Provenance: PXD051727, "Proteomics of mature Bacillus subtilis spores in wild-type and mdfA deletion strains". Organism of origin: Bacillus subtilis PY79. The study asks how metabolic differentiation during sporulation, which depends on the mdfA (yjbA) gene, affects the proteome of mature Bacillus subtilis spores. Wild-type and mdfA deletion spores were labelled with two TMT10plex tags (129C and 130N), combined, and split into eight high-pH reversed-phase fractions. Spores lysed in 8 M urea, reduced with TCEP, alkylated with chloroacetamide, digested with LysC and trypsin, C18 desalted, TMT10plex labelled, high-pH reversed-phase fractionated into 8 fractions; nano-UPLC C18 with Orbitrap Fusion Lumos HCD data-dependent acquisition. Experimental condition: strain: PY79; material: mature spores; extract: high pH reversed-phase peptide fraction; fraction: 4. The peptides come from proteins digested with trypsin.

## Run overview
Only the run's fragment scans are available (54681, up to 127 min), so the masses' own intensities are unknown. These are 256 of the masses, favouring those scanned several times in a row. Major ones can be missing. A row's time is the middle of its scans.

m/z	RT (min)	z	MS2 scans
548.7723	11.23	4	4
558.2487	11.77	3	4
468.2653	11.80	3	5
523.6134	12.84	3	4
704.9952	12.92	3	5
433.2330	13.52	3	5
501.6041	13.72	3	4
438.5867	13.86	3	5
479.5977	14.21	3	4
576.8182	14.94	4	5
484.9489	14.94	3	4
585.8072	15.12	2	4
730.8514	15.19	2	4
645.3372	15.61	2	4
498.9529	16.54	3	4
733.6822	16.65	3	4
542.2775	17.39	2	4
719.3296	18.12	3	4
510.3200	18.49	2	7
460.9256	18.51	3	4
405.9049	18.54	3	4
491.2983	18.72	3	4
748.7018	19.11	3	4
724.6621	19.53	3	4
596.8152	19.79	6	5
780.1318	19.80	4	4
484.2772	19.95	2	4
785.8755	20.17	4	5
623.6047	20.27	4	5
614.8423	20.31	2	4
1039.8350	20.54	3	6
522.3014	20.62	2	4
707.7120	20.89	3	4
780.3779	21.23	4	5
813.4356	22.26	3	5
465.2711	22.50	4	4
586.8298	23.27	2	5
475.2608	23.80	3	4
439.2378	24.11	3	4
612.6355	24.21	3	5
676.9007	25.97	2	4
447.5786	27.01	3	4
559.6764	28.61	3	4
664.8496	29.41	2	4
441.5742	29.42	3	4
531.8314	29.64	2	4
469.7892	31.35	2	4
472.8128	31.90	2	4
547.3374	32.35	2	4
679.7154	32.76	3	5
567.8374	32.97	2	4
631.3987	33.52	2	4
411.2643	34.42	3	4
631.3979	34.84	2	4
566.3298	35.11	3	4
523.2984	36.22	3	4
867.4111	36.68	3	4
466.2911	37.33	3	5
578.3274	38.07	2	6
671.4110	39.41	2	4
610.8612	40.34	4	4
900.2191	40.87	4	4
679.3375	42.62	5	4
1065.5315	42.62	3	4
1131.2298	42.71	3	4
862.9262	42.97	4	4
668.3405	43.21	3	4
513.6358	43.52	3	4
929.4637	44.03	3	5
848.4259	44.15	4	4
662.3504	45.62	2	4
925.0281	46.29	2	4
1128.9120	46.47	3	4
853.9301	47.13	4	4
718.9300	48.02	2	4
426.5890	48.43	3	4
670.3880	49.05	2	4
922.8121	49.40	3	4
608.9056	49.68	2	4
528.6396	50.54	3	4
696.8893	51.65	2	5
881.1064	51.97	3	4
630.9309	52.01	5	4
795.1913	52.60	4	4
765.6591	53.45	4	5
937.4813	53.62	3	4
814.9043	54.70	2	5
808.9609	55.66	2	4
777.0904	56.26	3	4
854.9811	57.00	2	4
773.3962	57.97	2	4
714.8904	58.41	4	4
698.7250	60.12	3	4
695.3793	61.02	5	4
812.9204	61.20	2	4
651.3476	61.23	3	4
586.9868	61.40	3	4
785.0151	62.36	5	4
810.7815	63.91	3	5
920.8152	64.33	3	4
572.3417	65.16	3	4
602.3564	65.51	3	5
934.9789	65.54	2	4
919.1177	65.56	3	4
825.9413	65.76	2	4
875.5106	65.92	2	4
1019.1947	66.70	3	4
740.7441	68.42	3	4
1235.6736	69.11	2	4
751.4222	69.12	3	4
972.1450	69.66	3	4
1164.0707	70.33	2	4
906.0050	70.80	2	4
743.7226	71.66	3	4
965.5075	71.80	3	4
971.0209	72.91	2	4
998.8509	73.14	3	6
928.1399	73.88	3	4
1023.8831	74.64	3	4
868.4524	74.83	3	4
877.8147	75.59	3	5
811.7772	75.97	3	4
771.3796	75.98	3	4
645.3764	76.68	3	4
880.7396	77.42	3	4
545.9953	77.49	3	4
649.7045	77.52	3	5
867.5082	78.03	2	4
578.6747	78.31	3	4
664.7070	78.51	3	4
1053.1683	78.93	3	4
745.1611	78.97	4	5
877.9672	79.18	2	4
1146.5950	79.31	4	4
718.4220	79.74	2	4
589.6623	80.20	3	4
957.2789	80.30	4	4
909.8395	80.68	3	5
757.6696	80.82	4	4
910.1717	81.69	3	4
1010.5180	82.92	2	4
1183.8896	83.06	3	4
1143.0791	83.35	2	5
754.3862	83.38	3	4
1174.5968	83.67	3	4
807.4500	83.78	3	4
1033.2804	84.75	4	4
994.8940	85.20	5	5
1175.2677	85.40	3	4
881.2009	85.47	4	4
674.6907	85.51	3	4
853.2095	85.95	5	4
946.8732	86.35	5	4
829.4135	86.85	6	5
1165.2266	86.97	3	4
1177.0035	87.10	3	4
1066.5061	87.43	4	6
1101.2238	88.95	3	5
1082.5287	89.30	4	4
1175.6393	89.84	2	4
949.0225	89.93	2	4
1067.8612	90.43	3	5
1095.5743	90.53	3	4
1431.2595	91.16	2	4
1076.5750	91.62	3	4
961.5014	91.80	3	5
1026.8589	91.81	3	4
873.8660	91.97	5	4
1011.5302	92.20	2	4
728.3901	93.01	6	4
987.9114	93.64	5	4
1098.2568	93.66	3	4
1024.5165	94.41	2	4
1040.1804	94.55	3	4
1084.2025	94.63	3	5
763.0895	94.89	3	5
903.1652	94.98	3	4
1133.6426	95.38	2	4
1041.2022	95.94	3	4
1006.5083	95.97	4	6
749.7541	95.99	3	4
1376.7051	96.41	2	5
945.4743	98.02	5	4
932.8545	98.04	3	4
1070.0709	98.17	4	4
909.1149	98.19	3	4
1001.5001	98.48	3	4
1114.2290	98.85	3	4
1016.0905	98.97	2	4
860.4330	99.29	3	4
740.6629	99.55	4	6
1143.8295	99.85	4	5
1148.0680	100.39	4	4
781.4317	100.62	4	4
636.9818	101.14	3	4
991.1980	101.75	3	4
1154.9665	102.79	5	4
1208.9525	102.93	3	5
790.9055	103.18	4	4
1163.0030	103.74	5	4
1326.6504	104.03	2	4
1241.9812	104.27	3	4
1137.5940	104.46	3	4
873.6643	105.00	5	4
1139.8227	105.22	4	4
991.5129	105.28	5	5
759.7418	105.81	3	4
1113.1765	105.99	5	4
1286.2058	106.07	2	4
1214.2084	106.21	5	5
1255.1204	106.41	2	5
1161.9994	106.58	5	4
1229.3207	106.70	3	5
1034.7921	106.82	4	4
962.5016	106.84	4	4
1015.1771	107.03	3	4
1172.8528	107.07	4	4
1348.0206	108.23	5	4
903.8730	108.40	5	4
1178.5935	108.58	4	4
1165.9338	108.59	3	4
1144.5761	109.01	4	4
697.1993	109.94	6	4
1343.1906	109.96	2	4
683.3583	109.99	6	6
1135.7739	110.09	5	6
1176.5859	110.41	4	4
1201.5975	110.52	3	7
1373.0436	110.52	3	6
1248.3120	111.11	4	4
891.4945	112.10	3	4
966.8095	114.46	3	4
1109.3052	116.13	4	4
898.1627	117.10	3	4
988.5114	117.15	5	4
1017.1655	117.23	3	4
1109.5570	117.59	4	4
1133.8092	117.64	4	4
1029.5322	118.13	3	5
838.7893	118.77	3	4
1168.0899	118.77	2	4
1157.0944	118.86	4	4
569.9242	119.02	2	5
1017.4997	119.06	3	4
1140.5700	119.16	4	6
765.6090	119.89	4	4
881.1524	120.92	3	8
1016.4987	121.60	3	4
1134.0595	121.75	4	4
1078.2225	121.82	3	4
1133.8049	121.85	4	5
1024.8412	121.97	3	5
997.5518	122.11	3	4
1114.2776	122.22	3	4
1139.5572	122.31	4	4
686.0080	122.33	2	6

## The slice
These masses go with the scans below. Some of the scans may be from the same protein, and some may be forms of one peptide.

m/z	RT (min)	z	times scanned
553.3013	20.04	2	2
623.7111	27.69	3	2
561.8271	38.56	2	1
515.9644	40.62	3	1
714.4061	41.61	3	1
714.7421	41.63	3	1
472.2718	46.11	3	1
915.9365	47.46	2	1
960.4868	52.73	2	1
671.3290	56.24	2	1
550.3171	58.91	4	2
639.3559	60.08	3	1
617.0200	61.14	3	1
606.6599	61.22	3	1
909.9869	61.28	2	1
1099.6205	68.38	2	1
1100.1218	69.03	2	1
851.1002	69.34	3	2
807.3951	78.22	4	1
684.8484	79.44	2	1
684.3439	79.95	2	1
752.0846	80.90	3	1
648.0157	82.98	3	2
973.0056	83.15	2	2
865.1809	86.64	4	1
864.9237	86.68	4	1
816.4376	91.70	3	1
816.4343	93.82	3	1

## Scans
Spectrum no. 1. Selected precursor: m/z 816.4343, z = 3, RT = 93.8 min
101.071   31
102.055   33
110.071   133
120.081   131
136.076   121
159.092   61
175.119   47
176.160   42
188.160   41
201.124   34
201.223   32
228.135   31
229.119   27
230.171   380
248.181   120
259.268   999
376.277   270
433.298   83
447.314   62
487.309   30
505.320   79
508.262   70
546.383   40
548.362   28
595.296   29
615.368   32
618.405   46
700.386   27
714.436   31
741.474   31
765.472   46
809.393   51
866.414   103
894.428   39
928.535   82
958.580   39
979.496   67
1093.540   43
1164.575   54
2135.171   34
Peak labels: 376.277 y1; 505.320 y2; 618.405 y3; 765.472 y4; 928.535 y5; 508.262 b2; 595.296 b3; 809.393 b5; 866.414 b6; 979.496 b7; 1093.540 b8; 1164.575 b9; 487.309 y2-18; 101.071 imm(Q); 102.055 imm(E); 120.081 imm(F); 136.076 imm(Y); 230.171 tag ion
Best candidate: (tmt)-YN(deam)SVN(deam)GLNAQVQYFLEK(tmt)
Probability: 0.98
Alternatives: none

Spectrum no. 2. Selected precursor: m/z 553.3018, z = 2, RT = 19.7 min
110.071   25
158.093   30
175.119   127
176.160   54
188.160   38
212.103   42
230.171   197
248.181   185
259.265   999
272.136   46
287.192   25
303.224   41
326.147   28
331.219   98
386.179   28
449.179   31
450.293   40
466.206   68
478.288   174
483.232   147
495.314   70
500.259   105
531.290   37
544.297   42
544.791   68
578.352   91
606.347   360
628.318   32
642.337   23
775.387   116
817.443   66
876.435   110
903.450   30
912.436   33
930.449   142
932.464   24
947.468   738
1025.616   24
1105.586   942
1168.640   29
Peak labels: 175.119 y1; 500.259 y4; 628.318 y5; 775.387 y6; 331.219 b1; 478.288 b2; 606.347 b3; 817.443 b5; 158.093 y1-17; 272.136 y2-17; 386.179 y3-17; 483.232 y4-17; 303.224 a1; 450.293 a2; 578.352 a3; 544.297 precursor-18^2+; 544.791 precursor-17^2+; 326.147 PNN internal; 230.171 tag ion
Best candidate: (tmt)-TFQPNNR
Probability: 0.99
Alternatives: none

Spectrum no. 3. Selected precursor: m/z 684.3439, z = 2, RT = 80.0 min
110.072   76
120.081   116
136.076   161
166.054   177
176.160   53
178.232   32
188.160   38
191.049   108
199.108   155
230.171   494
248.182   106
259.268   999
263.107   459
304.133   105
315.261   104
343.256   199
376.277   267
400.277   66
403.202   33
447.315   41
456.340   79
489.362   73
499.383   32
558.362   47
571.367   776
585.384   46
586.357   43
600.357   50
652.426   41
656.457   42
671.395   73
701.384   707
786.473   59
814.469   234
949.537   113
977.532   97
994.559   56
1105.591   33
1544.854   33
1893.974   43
Peak labels: 166.054 y1; 263.107 y2; 343.256 b1; 400.277 b2; 586.357 b3; 701.384 b4; 814.469 b5; 977.532 b6; 1105.591 b7; 199.108 y2-64; 315.261 a1; 558.362 a3; 786.473 a5; 949.537 a6; 136.076 imm(Y); 230.171 tag ion
Best candidate: (tmt)-IGWDLYQPM(ox)
Probability: 0.99
Alternatives: none

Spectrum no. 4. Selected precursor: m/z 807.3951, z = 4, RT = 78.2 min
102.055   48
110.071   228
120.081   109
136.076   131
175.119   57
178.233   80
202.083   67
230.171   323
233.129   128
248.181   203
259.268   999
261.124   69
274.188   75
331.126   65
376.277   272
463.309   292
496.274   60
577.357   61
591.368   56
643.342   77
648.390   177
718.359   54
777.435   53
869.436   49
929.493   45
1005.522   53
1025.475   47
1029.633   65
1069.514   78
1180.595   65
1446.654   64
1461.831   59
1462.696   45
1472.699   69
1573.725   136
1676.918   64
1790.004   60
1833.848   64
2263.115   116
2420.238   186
Peak labels: 376.277 y1; 463.309 y2; 591.368 y3; 648.390 y4; 777.435 y5; 202.083 b2; 331.126 b3; 1573.725 b13; 1833.848 b15; 102.055 imm(E); 110.071 imm(H); 120.081 imm(F); 136.076 imm(Y); 230.171 tag ion
Best candidate: NSELAYFHHAFQQIM(ox)PYLNEEGQSK(tmt)
Probability: 0.90
Alternatives: none

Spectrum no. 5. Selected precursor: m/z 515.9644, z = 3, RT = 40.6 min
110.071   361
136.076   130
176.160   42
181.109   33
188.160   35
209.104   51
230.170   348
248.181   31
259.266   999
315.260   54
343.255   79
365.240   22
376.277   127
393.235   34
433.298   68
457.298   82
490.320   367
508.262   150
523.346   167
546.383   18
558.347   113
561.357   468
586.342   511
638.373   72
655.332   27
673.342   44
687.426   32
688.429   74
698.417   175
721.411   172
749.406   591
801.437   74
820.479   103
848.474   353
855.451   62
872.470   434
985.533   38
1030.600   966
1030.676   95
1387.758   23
Peak labels: 376.277 y1; 433.298 y2; 490.320 y3; 561.357 y4; 698.417 y5; 343.255 b1; 457.298 b2; 586.342 b3; 749.406 b4; 848.474 b5; 985.533 b6; 315.260 a1; 558.347 a3; 721.411 a4; 820.479 a5; 181.109 HA-28 internal; 209.104 HA internal; 110.071 imm(H); 136.076 imm(Y); 230.170 tag ion
Best candidate: (tmt)-LNEYVHAGGK(tmt)
Probability: 0.99
Alternatives: none

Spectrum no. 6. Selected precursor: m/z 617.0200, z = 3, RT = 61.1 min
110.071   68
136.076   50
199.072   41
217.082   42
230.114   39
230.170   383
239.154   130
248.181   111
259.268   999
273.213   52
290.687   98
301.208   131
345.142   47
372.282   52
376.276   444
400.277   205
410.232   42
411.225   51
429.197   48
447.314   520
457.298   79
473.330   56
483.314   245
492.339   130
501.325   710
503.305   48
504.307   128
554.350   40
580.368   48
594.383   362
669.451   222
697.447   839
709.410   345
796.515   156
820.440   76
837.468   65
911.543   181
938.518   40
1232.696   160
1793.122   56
Peak labels: 376.276 y1; 447.314 y2; 594.383 y3; 709.410 y4; 837.468 y5; 938.518 y6; 301.208 b1; 400.277 b2; 501.325 b3; 697.447 b5; 796.515 b6; 911.543 b7; 820.440 y5-17; 410.232 y5-18^2+; 483.314 b3-18; 580.368 b4-18; 273.213 a1; 372.282 a2; 473.330 a3; 669.451 a5; 199.072 DT-18 internal; 217.082 DT internal; 230.114 TQ internal; 345.142 DTQ internal; 411.225 PVVD internal; 230.170 tag ion
Best candidate: (tmt)-AVTPVVDTQDFAK(tmt)
Probability: 0.99
Alternatives: none

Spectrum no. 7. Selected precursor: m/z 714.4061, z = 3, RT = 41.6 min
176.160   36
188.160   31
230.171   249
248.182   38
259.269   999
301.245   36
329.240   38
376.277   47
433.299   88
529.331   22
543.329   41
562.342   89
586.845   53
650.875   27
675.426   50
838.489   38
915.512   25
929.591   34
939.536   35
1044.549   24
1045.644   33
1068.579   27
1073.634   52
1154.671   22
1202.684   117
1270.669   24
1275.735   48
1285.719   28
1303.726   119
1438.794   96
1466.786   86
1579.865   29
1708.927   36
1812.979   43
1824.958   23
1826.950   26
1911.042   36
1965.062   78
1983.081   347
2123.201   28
Peak labels: 376.277 y1; 433.299 y2; 562.342 y3; 675.426 y4; 838.489 y5; 939.536 y6; 1068.579 y7; 1812.979 y12; 329.240 b1; 1073.634 b6; 1202.684 b7; 1303.726 b8; 1466.786 b9; 1579.865 b10; 1708.927 b11; 1285.719 b8-18; 301.245 a1; 1045.644 a6; 1275.735 a8; 1438.794 a9; 230.171 tag ion
Best candidate: (tmt)-VGSK(tmt)NEETYIEGK(tmt)
Probability: 0.99
Alternatives: none

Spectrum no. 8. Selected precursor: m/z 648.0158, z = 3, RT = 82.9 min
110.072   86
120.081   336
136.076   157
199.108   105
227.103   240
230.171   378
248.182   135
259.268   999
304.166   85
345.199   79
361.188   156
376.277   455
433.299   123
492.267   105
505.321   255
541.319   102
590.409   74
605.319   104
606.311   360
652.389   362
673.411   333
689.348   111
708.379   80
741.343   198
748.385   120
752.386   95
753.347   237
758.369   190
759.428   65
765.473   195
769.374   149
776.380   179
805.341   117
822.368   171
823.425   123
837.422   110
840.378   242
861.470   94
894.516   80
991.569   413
Peak labels: 376.277 y1; 505.321 y2; 652.389 y3; 765.473 y4; 894.516 y5; 991.569 y6; 345.199 b1; 492.267 b2; 606.311 b3; 120.081 imm(F); 230.171 tag ion
Best candidate: (tmt)-DFNMTIPEIFEK(tmt)
Probability: 0.99
Alternatives: none

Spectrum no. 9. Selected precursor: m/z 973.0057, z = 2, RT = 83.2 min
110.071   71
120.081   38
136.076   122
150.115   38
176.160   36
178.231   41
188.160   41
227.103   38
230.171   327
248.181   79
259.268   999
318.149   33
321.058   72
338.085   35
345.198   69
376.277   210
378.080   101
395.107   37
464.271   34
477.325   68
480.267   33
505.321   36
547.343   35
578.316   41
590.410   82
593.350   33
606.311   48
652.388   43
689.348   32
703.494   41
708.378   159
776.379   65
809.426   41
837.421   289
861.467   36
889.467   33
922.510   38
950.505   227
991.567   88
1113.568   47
Peak labels: 376.277 y1; 505.321 y2; 652.388 y3; 991.567 y6; 345.198 b1; 606.311 b3; 689.348 b4-64; 776.379 b5-64; 889.467 b6-64; 464.271 a2; 578.316 a3; 120.081 imm(F); 230.171 tag ion
Best candidate: (tmt)-DFNM(ox)SIPEIFEK(tmt) at M+1
Probability: 0.75
Alternatives: (tmt)-DFN(deam)M(ox)SIPEIFEK(tmt), 0.15

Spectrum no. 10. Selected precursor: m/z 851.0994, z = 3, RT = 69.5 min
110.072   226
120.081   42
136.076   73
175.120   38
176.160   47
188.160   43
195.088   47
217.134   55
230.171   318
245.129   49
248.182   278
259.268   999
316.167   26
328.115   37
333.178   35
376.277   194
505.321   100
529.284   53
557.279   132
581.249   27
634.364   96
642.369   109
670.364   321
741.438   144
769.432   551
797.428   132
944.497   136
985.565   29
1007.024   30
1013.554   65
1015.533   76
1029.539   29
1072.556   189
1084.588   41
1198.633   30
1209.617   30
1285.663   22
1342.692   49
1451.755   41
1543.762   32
Peak labels: 376.277 y1; 505.321 y2; 634.364 y3; 797.428 y4; 944.497 y5; 1015.533 y6; 1072.556 y7; 1209.617 y8; 557.279 b3; 670.364 b4; 769.432 b5; 1013.554 b7; 1084.588 b8; 1198.633 b9; 1285.663 b10; 1342.692 b11; 529.284 a3; 642.369 a4; 741.438 a5; 985.565 a7; 195.088 GH internal; 217.134 PF-28 internal; 245.129 PF internal; 316.167 PFA internal; 110.072 imm(H); 120.081 imm(F); 136.076 imm(Y); 230.171 tag ion
Best candidate: (tmt)-Q(-nh3)SELVPFANSGHGAFYEEK(tmt)
Probability: 0.70
Alternatives: none

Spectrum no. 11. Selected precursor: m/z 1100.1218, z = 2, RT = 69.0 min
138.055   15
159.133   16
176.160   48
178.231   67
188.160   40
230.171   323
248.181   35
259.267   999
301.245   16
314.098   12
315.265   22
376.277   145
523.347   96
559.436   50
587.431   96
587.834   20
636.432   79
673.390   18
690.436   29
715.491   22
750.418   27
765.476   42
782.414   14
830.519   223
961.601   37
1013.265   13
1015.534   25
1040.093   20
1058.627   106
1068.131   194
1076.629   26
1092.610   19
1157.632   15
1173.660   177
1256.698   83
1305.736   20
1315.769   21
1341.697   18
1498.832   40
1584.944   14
Peak labels: 376.277 y1; 523.347 y2; 636.432 y3; 765.476 y4; 587.431 b1; 715.491 b2; 830.519 b3; 1058.627 b5; 1173.660 b6; 961.601 y6-64; 1076.629 y7-64; 1256.698 b7-64; 1498.832 b9-64; 559.436 a1; 230.171 tag ion
Best candidate: (tmt)-K(tmt)QDIDDM(ox)IELFK(tmt) at M+1
Probability: 0.99
Alternatives: none

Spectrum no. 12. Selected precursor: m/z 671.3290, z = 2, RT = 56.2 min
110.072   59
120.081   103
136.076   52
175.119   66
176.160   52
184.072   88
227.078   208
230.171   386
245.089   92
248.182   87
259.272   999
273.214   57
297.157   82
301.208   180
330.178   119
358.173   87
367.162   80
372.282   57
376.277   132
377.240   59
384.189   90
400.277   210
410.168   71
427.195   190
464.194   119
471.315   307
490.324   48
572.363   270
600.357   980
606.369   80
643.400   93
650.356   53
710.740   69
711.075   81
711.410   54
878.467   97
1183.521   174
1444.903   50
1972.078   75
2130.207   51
Peak labels: 175.119 y1; 464.194 y3; 377.240 b1; 490.324 b2; 650.356 b3; 878.467 b5; 120.081 imm(F); 230.171 tag ion
Best candidate: (tmt)-FIC(cam)LDC(cam)ER
Probability: 0.90
Alternatives: none

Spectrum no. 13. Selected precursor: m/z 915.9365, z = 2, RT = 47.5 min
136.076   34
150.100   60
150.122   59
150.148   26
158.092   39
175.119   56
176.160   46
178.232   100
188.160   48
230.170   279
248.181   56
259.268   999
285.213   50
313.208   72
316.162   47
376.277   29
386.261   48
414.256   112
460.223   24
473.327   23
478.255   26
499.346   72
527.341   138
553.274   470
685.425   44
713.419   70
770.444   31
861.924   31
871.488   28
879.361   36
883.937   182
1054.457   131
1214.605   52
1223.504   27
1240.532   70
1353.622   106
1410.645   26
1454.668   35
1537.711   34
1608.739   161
Peak labels: 175.119 y1; 553.274 y5; 1054.457 y10; 1240.532 y11; 1353.622 y12; 1454.668 y13; 478.255 b2; 158.092 y1-17; 316.162 y3-17; 879.361 y8-17; 1223.504 y11-17; 414.256 b2-64; 527.341 b3-64; 713.419 b4-64; 770.444 b5-64; 871.488 b6-64; 1214.605 b9-64; 883.937 precursor-64^2+; 136.076 imm(Y); 230.170 tag ion
Best candidate: (tmt)-M(ox)TLWGTNNDGYTGR
Probability: 0.90
Alternatives: none

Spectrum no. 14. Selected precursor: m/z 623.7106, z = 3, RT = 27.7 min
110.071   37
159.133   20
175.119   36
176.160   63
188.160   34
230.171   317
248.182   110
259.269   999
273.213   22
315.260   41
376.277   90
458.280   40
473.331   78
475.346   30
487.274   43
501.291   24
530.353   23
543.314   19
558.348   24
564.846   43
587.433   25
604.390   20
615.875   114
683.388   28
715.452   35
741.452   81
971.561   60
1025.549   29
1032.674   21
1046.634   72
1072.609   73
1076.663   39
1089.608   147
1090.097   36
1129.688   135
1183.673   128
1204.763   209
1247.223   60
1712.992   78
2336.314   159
Peak labels: 376.277 y1; 475.346 y2; 604.390 y3; 741.452 y4; 543.314 b3; 564.846 b6^2+; 110.071 imm(H); 230.171 tag ion
Best candidate: (tmt)-NAQLK(tmt)DHEVK(tmt)
Probability: 0.90
Alternatives: none

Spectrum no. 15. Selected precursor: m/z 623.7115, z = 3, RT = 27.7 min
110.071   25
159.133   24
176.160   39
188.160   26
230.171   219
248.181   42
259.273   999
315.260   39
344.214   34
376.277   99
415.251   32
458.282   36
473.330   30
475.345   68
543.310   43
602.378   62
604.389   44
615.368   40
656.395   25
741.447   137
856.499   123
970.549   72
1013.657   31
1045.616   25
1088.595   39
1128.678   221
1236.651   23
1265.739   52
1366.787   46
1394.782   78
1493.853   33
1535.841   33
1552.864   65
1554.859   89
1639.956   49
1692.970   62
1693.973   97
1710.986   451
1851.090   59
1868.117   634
The same precursor as scan 14 and at about the same time. Shared peaks include scan 14's b3, y1, y2, y3 and y4.
Peak labels: 376.277 y1; 475.345 y2; 604.389 y3; 741.447 y4; 344.214 b1; 415.251 b2; 543.310 b3; 656.395 b4; 1013.657 b5; 1128.678 b6; 1265.739 b7; 1394.782 b8; 1493.853 b9; 1366.787 a8; 110.071 imm(H); 230.171 tag ion
Best candidate: (tmt)-NAQLK(tmt)DHEVK(tmt)
Probability: 0.99
Alternatives: none

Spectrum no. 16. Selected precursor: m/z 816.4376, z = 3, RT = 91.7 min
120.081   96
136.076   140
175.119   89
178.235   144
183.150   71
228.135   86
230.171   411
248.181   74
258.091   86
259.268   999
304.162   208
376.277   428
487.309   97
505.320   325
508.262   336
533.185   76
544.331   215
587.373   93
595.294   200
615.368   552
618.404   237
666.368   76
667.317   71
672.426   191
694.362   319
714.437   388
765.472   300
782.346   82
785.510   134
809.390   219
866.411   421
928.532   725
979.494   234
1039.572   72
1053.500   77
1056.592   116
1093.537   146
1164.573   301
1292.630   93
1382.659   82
Same precursor as scan 1, but 2 min earlier. Recurring here: scan 1's b7, b8, b9, y1, y2, y3, y4 and y5.
Peak labels: 376.277 y1; 505.320 y2; 618.404 y3; 765.472 y4; 928.532 y5; 1056.592 y6; 508.262 b2; 595.294 b3; 694.362 b4; 809.390 b5; 866.411 b6; 979.494 b7; 1093.537 b8; 1164.573 b9; 1292.630 b10; 487.309 y2-18; 1039.572 y6-17; 666.368 a4; 228.135 LN internal; 120.081 imm(F); 136.076 imm(Y); 230.171 tag ion
Best candidate: (tmt)-YN(deam)SVN(deam)GLNAQVQYFLEK(tmt)
Probability: 0.98
Alternatives: none

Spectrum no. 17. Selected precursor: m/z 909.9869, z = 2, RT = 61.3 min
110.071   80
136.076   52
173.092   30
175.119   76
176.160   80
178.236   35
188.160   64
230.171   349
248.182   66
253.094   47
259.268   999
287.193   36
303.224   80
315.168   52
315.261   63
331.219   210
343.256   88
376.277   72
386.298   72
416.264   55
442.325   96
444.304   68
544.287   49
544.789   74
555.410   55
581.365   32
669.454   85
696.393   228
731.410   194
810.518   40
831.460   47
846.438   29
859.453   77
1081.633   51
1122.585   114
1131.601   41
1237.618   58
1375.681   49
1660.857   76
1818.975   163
Peak labels: 175.119 y1; 416.264 y4; 731.410 y7; 846.438 y8; 1122.585 y10; 1237.618 y11; 331.219 b1; 444.304 b2; 581.365 b3; 696.393 b4; 859.453 b5; 544.287 b7^2+; 303.224 a1; 831.460 a5; 110.071 imm(H); 136.076 imm(Y); 230.171 tag ion; 544.789 b7^2+ iso1
Best candidate: (tmt)-TIHDYIDVSEIAGR at M+1
Probability: 0.99
Alternatives: none

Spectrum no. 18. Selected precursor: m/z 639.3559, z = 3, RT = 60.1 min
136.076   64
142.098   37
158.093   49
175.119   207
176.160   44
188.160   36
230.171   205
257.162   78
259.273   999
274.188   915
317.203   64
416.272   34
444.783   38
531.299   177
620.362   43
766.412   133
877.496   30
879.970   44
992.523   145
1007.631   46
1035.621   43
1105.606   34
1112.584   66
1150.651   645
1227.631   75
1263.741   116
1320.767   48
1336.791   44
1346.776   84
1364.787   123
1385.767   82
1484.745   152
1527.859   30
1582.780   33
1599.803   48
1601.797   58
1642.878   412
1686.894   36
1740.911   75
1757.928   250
Peak labels: 175.119 y1; 274.188 y2; 766.412 y6; 1385.767 y9; 317.203 b1; 416.272 b2; 531.299 b3; 444.783 b4^2+; 1035.621 b5; 1150.651 b6; 1263.741 b7; 1364.787 b8; 1527.859 b9; 1642.878 b10; 158.093 y1-17; 257.162 y2-17; 1346.776 b8-18; 1007.631 a5; 1336.791 a8; 620.362 DK(tmt)F internal; 136.076 imm(Y); 230.171 tag ion
Best candidate: (tmt)-SVDK(tmt)FDLTYDVR
Probability: 0.99
Alternatives: none

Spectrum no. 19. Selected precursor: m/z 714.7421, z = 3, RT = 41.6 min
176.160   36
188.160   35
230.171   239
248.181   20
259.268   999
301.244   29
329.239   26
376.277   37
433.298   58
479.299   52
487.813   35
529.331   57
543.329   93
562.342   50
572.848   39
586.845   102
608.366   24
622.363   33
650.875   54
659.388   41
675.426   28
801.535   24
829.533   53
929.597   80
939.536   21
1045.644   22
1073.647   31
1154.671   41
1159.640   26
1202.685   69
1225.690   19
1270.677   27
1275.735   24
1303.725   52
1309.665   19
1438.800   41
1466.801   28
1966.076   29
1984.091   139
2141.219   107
Peak labels: 376.277 y1; 433.298 y2; 562.342 y3; 675.426 y4; 939.536 y6; 329.239 b1; 1073.647 b6; 1202.685 b7; 1303.725 b8; 1466.801 b9; 301.244 a1; 1045.644 a6; 1275.735 a8; 1438.800 a9; 2141.219 precursor; 230.171 tag ion
Best candidate: (tmt)-VGSK(tmt)NEETYIEGK(tmt) at M+1
Probability: 0.90
Alternatives: none

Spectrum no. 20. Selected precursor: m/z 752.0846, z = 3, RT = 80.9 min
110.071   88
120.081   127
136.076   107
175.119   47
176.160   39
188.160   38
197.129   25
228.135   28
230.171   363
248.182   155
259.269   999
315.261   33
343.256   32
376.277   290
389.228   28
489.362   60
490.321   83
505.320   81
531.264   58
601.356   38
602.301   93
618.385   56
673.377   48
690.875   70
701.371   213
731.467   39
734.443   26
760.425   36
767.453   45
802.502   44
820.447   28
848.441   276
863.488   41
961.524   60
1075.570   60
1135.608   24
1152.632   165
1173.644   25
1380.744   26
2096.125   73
Peak labels: 376.277 y1; 505.320 y2; 343.256 b1; 389.228 b4^2+; 1152.632 b7; 1380.744 b9; 690.875 b9^2+; 760.425 b4-17; 1135.608 b7-17; 315.261 a1; 120.081 imm(F); 136.076 imm(Y); 230.171 tag ion
Best candidate: (tmt)-LYRDFIDIDQQIEK(tmt)
Probability: 0.90
Alternatives: none
Likely co-fragmented peptide: (tmt)-EGDAVFINVNYAIQNK(tmt) (3+), giving 490.321 y2; 531.264 b3; 602.301 b4; 701.371 b5; 731.467 y4; 802.502 y5; 848.441 b6; 961.524 b7; 1075.570 b8

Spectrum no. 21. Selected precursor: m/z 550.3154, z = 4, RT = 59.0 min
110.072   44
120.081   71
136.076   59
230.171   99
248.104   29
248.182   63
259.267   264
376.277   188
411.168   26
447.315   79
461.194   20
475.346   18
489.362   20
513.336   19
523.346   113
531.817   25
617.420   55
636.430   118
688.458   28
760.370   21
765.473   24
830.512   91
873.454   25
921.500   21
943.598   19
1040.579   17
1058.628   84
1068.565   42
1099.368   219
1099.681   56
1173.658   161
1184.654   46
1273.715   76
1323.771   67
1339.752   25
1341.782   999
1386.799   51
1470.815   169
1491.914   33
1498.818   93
Peak labels: 376.277 y1; 523.346 y2; 636.430 y3; 765.473 y4; 830.512 b3; 943.598 b4; 1058.628 b5; 1173.658 b6; 1498.818 b9-64; 120.081 imm(F); 230.171 tag ion
Best candidate: (tmt)-K(tmt)QDIDDM(ox)IELFK(tmt)
Probability: 0.99
Alternatives: none

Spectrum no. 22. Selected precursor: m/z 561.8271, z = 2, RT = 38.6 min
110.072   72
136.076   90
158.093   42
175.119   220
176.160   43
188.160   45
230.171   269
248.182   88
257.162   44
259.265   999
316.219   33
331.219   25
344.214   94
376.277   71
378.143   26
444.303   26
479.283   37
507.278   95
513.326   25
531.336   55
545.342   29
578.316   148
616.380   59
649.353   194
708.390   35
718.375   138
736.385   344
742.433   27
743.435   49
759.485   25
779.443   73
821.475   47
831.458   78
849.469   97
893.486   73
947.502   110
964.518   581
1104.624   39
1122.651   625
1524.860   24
Peak labels: 175.119 y1; 545.342 y5; 616.380 y6; 779.443 y7; 344.214 b1; 507.278 b2; 578.316 b3; 649.353 b4; 736.385 b5; 849.469 b6; 158.093 y1-17; 257.162 y2-17; 718.375 b5-18; 831.458 b6-18; 316.219 a1; 479.283 a2; 708.390 a5; 821.475 a6; 1122.651 precursor; 136.076 imm(Y); 230.171 tag ion
Best candidate: (tmt)-NYAASLVR
Probability: 0.99
Alternatives: none

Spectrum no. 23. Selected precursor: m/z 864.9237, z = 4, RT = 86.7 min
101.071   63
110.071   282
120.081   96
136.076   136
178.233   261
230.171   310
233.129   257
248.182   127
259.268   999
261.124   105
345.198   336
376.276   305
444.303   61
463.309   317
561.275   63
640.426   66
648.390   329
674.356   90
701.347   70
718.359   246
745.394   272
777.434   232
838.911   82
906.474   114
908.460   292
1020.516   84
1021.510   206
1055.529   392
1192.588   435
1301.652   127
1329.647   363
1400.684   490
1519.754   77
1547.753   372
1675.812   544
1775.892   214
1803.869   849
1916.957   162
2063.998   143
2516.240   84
Against scan 4, the neutral mass is about 230.11 Da heavier. The peaks in common include scan 4's y1, y2, y4 and y5. Moved by the same mass: scan 4's b13 to 1803.869, b15 to 2063.998.
Peak labels: 376.276 y1; 463.309 y2; 648.390 y4; 777.434 y5; 906.474 y6; 1020.516 y7; 345.198 b1; 561.275 b3; 674.356 b4; 745.394 b5; 908.460 b6; 1055.529 b7; 1192.588 b8; 1329.647 b9; 1400.684 b10; 1547.753 b11; 1675.812 b12; 1803.869 b13; 1916.957 b14; 2063.998 b15; 1301.652 a9; 1519.754 a11; 233.129 PY-28 internal; 261.124 PY internal; 101.071 imm(Q); 110.071 imm(H); 120.081 imm(F); 136.076 imm(Y); 230.171 tag ion
Best candidate: (tmt)-N(deam)SELAYFHHAFQQIM(ox)PYLNEEGQSK(tmt)
Probability: 0.99
Alternatives: none

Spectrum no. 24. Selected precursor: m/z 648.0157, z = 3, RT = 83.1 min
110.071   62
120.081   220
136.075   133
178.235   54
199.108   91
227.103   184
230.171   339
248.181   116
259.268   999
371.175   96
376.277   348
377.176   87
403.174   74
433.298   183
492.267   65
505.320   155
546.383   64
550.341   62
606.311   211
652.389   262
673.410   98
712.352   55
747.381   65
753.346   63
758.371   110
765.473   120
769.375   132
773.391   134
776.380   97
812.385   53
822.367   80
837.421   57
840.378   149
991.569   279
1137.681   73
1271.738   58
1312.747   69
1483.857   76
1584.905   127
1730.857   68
Same precursor as scan 8 and at about the same time. Recurring here: that scan's b2, b3, y1, y2, y3, y4 and y6.
Peak labels: 376.277 y1; 505.320 y2; 652.389 y3; 765.473 y4; 991.569 y6; 492.267 b2; 606.311 b3; 120.081 imm(F); 230.171 tag ion
Best candidate: (tmt)-DFNMTIPEIFEK(tmt)
Probability: 0.99
Alternatives: none

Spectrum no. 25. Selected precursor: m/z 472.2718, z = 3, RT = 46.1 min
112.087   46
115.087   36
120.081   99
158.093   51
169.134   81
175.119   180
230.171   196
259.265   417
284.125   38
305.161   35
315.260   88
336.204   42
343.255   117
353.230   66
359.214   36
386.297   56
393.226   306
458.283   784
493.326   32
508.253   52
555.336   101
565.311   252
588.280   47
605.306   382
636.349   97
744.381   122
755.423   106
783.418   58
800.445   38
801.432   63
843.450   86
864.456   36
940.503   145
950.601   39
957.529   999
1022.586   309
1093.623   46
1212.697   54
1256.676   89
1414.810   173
Peak labels: 175.119 y1; 393.226 y3; 508.253 y4; 605.306 y5; 957.529 y8; 343.255 b1; 458.283 b2; 555.336 b3; 1022.586 b7; 1093.623 b8; 158.093 y1-17; 305.161 y2-17; 588.280 y5-17; 744.381 y6-17; 843.450 y7-17; 940.503 y8-17; 315.260 a1; 1414.810 precursor; 284.125 PDA internal; 353.230 PVR internal; 565.311 PVRPD internal; 636.349 PVRPDA internal; 112.087 imm(R-17); 120.081 imm(F); 230.171 tag ion
Best candidate: (tmt)-IDPVRPDAFR
Probability: 0.99
Alternatives: none

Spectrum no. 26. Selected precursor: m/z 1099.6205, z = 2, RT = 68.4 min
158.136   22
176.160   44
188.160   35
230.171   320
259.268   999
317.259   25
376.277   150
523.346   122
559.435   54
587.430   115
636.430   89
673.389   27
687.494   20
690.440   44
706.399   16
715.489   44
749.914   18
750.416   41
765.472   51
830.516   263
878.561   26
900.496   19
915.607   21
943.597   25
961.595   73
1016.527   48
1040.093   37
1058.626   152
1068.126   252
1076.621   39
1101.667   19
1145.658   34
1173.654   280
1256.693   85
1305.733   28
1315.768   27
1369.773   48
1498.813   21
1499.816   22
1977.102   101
Same neutral mass as scan 21, in a different charge state, but 9 min later. Recurring here: scan 21's b3, b4, b5, b6, y1, y2, y3 and y4.
Peak labels: 376.277 y1; 523.346 y2; 636.430 y3; 765.472 y4; 878.561 y5; 587.430 b1; 715.489 b2; 830.516 b3; 943.597 b4; 1058.626 b5; 1173.654 b6; 961.595 y6-64; 1076.621 y7-64; 1256.693 b7-64; 1369.773 b8-64; 1498.813 b9-64; 559.435 a1; 687.494 a2; 915.607 a4; 1145.658 a6; 230.171 tag ion; 1499.816 b9-64 iso1
Best candidate: (tmt)-K(tmt)QDIDDM(ox)IELFK(tmt)
Probability: 0.99
Alternatives: none

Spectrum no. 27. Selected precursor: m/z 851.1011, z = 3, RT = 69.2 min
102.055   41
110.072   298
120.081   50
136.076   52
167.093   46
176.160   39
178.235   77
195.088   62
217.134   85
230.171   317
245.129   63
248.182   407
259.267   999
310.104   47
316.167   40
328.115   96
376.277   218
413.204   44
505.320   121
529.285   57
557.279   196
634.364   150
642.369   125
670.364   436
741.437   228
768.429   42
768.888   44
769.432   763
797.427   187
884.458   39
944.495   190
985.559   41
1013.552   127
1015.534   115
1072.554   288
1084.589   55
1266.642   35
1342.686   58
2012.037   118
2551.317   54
Peak labels: 376.277 y1; 505.320 y2; 634.364 y3; 797.427 y4; 944.495 y5; 1015.534 y6; 1072.554 y7; 1266.642 y9; 557.279 b3; 670.364 b4; 769.432 b5; 1013.552 b7; 1084.589 b8; 1342.686 b11; 768.888 b13^2+; 529.285 a3; 642.369 a4; 741.437 a5; 985.559 a7; 167.093 GH-28 internal; 195.088 GH internal; 217.134 PF-28 internal; 245.129 PF internal; 316.167 PFA internal; 102.055 imm(E); 110.072 imm(H); 120.081 imm(F); 136.076 imm(Y); 230.171 tag ion
Best candidate: (tmt)-Q(-nh3)SELVPFANSGHGAFYEEK(tmt)
Probability: 0.70
Alternatives: none

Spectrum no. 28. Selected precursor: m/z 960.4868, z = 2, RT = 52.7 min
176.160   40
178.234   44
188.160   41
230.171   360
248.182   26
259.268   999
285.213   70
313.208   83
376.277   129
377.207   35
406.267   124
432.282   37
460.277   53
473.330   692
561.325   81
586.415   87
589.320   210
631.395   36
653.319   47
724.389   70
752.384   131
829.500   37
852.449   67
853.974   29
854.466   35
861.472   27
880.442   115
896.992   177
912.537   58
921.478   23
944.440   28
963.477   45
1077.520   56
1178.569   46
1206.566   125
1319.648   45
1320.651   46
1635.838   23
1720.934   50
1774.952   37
Peak labels: 376.277 y1; 473.330 y2; 586.415 y3; 829.500 y5; 377.207 b1; 653.319 b3; 944.440 b5; 912.537 y6-64; 460.277 b2-64; 589.320 b3-64; 752.384 b4-64; 880.442 b5-64; 230.171 tag ion
Best candidate: (tmt)-M(ox)FEYQM(ox)NELPK(tmt)
Probability: 0.99
Alternatives: none

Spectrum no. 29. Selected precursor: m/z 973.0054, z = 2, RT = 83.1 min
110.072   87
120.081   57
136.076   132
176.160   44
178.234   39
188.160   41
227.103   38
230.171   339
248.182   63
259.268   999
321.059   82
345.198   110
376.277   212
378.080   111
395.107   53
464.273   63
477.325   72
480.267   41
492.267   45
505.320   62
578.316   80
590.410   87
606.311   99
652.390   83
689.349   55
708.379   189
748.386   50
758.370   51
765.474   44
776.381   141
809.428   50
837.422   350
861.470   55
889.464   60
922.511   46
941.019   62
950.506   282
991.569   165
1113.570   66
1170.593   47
Peak labels: 376.277 y1; 505.320 y2; 652.390 y3; 765.474 y4; 991.569 y6; 345.198 b1; 492.267 b2; 606.311 b3; 689.349 b4-64; 776.381 b5-64; 889.464 b6-64; 464.273 a2; 578.316 a3; 120.081 imm(F); 230.171 tag ion
Best candidate: (tmt)-DFNM(ox)SIPEIFEK(tmt) at M+1
Probability: 0.70
Alternatives: (tmt)-DFN(deam)M(ox)SIPEIFEK(tmt), 0.20

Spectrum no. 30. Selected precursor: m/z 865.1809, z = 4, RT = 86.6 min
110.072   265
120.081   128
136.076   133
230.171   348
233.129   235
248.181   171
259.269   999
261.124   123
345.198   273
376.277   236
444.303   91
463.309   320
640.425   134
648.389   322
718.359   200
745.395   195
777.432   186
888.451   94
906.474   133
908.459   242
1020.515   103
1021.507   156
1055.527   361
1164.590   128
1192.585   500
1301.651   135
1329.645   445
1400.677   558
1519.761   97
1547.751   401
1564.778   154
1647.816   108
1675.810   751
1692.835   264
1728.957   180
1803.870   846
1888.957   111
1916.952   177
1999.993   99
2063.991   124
Peak labels: 376.277 y1; 463.309 y2; 648.389 y4; 777.432 y5; 906.474 y6; 1020.515 y7; 345.198 b1; 745.395 b5; 908.459 b6; 1055.527 b7; 1192.585 b8; 1329.645 b9; 1400.677 b10; 1547.751 b11; 1675.810 b12; 1803.870 b13; 1916.952 b14; 2063.991 b15; 1999.993 b15-64; 1164.590 a8; 1301.651 a9; 1519.761 a11; 1647.816 a12; 1888.957 a14; 233.129 PY-28 internal; 261.124 PY internal; 110.072 imm(H); 120.081 imm(F); 136.076 imm(Y); 230.171 tag ion
Best candidate: (tmt)-N(deam)SELAYFHHAFQQIM(ox)PYLNEEGQSK(tmt) at M+1
Probability: 0.85
Alternatives: none

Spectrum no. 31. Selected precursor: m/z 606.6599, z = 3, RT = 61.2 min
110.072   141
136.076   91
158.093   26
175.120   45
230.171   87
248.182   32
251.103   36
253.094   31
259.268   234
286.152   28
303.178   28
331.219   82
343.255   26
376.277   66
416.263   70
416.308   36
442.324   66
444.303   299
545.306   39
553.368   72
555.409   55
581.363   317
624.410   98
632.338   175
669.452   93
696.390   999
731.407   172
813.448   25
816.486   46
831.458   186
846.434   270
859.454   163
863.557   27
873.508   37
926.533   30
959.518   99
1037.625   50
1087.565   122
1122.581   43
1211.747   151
Peak labels: 175.120 y1; 303.178 y3; 416.263 y4; 545.306 y5; 632.338 y6; 731.407 y7; 846.434 y8; 959.518 y9; 1122.581 y10; 331.219 b1; 444.303 b2; 581.363 b3; 696.390 b4; 859.454 b5; 1087.565 b7; 158.093 y1-17; 286.152 y3-17; 416.308 a2; 553.368 a3; 831.458 a5; 253.094 HD internal; 110.072 imm(H); 136.076 imm(Y); 230.171 tag ion
Best candidate: (tmt)-TIHDYIDVSEIAGR
Probability: 0.99
Alternatives: none

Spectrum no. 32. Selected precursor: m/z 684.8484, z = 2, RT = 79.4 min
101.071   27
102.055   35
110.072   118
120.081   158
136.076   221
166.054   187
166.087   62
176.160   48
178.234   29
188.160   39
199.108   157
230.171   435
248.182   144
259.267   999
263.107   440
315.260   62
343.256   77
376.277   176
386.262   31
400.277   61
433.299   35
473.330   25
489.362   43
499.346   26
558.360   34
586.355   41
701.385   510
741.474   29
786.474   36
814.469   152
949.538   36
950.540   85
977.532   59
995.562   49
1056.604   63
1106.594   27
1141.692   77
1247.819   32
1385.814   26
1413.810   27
Peak labels: 166.054 y1; 263.107 y2; 343.256 b1; 400.277 b2; 586.355 b3; 701.385 b4; 814.469 b5; 977.532 b6; 102.055 y1-64; 199.108 y2-64; 315.260 a1; 558.360 a3; 786.474 a5; 949.538 a6; 101.071 imm(Q); 136.076 imm(Y); 230.171 tag ion; 950.540 a6 iso1
Best candidate: (tmt)-IGWDLYQPM(ox) at M+1
Probability: 0.98
Alternatives: none

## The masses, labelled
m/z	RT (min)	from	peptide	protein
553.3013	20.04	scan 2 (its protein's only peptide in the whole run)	(tmt)-TFQPNNR	rpmH (rests on one peptide)
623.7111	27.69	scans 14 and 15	(tmt)-NAQLK(tmt)DHEVK(tmt)	sigF
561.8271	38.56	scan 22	(tmt)-NYAASLVR	nrnB
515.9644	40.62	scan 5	(tmt)-LNEYVHAGGK(tmt)	nrnB
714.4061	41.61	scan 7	(tmt)-VGSK(tmt)NEETYIEGK(tmt)	yncM
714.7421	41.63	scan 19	(tmt)-VGSK(tmt)NEETYIEGK(tmt) at M+1	yncM
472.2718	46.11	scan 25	(tmt)-IDPVRPDAFR	nrnB
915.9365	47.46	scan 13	(tmt)-M(ox)TLWGTNNDGYTGR	yncM
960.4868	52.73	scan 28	(tmt)-M(ox)FEYQM(ox)NELPK(tmt)	yisY
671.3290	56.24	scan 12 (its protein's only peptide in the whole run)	(tmt)-FIC(cam)LDC(cam)ER	csfB (rests on one peptide)
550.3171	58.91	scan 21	(tmt)-K(tmt)QDIDDM(ox)IELFK(tmt)	yisY
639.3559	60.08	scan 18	(tmt)-SVDK(tmt)FDLTYDVR	sigF
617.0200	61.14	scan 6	(tmt)-AVTPVVDTQDFAK(tmt)	yncM
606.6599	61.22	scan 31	(tmt)-TIHDYIDVSEIAGR	nrnB
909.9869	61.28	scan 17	(tmt)-TIHDYIDVSEIAGR at M+1	nrnB
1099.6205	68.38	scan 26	(tmt)-K(tmt)QDIDDM(ox)IELFK(tmt)	yisY
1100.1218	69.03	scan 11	(tmt)-K(tmt)QDIDDM(ox)IELFK(tmt) at M+1	yisY
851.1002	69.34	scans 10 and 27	(tmt)-Q(-nh3)SELVPFANSGHGAFYEEK(tmt) (uncertain)	yisY, if the peptide is right
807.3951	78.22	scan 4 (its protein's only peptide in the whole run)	NSELAYFHHAFQQIM(ox)PYLNEEGQSK(tmt)	yfhS (rests on one peptide)
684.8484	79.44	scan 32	(tmt)-IGWDLYQPM(ox) at M+1	aroK
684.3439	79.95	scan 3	(tmt)-IGWDLYQPM(ox)	aroK
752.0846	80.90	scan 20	(tmt)-LYRDFIDIDQQIEK(tmt)	aroK
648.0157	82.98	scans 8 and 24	(tmt)-DFNMTIPEIFEK(tmt)	a variant or close relative of aroK
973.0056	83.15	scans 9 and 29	(tmt)-DFNM(ox)SIPEIFEK(tmt) at M+1 (uncertain)	aroK
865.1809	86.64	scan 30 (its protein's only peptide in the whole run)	(tmt)-N(deam)SELAYFHHAFQQIM(ox)PYLNEEGQSK(tmt) at M+1	yfhS (rests on one peptide)
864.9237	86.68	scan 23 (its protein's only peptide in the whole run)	(tmt)-N(deam)SELAYFHHAFQQIM(ox)PYLNEEGQSK(tmt)	yfhS (rests on one peptide)
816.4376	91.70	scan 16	(tmt)-YN(deam)SVN(deam)GLNAQVQYFLEK(tmt)	nrnB
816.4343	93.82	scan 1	(tmt)-YN(deam)SVN(deam)GLNAQVQYFLEK(tmt)	nrnB

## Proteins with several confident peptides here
- Scans 1, 5, 16, 17, 22, 25 and 31: 5 peptides of Oligoribonuclease NrnB (nrnB, O31824). These scans cover residues 31-47, 72-81, 264-277, 306-315 and 372-379 of its 399 residues.
- Scans 3, 8, 9, 20, 24, 29 and 32: 4 peptides of Shikimate kinase (aroK, P37944) or of its close relatives.
- Scans 6, 7, 13 and 19: 3 peptides of Uncharacterized protein YncM (yncM, O31803). These scans cover residues 120-132, 161-174 and 224-236 of its 250 residues.
- Scans 11, 21, 26 and 28: 2 peptides of AB hydrolase superfamily protein YisY (yisY, O06734). These scans cover residues 36-46 and 139-150 of its 268 residues. Scans 10 and 27 may belong here too.
- Scans 14, 15 and 18: 2 peptides of RNA polymerase sigma-F factor (sigF, P07860). These scans cover residues 11-20 and 73-84 of its 255 residues.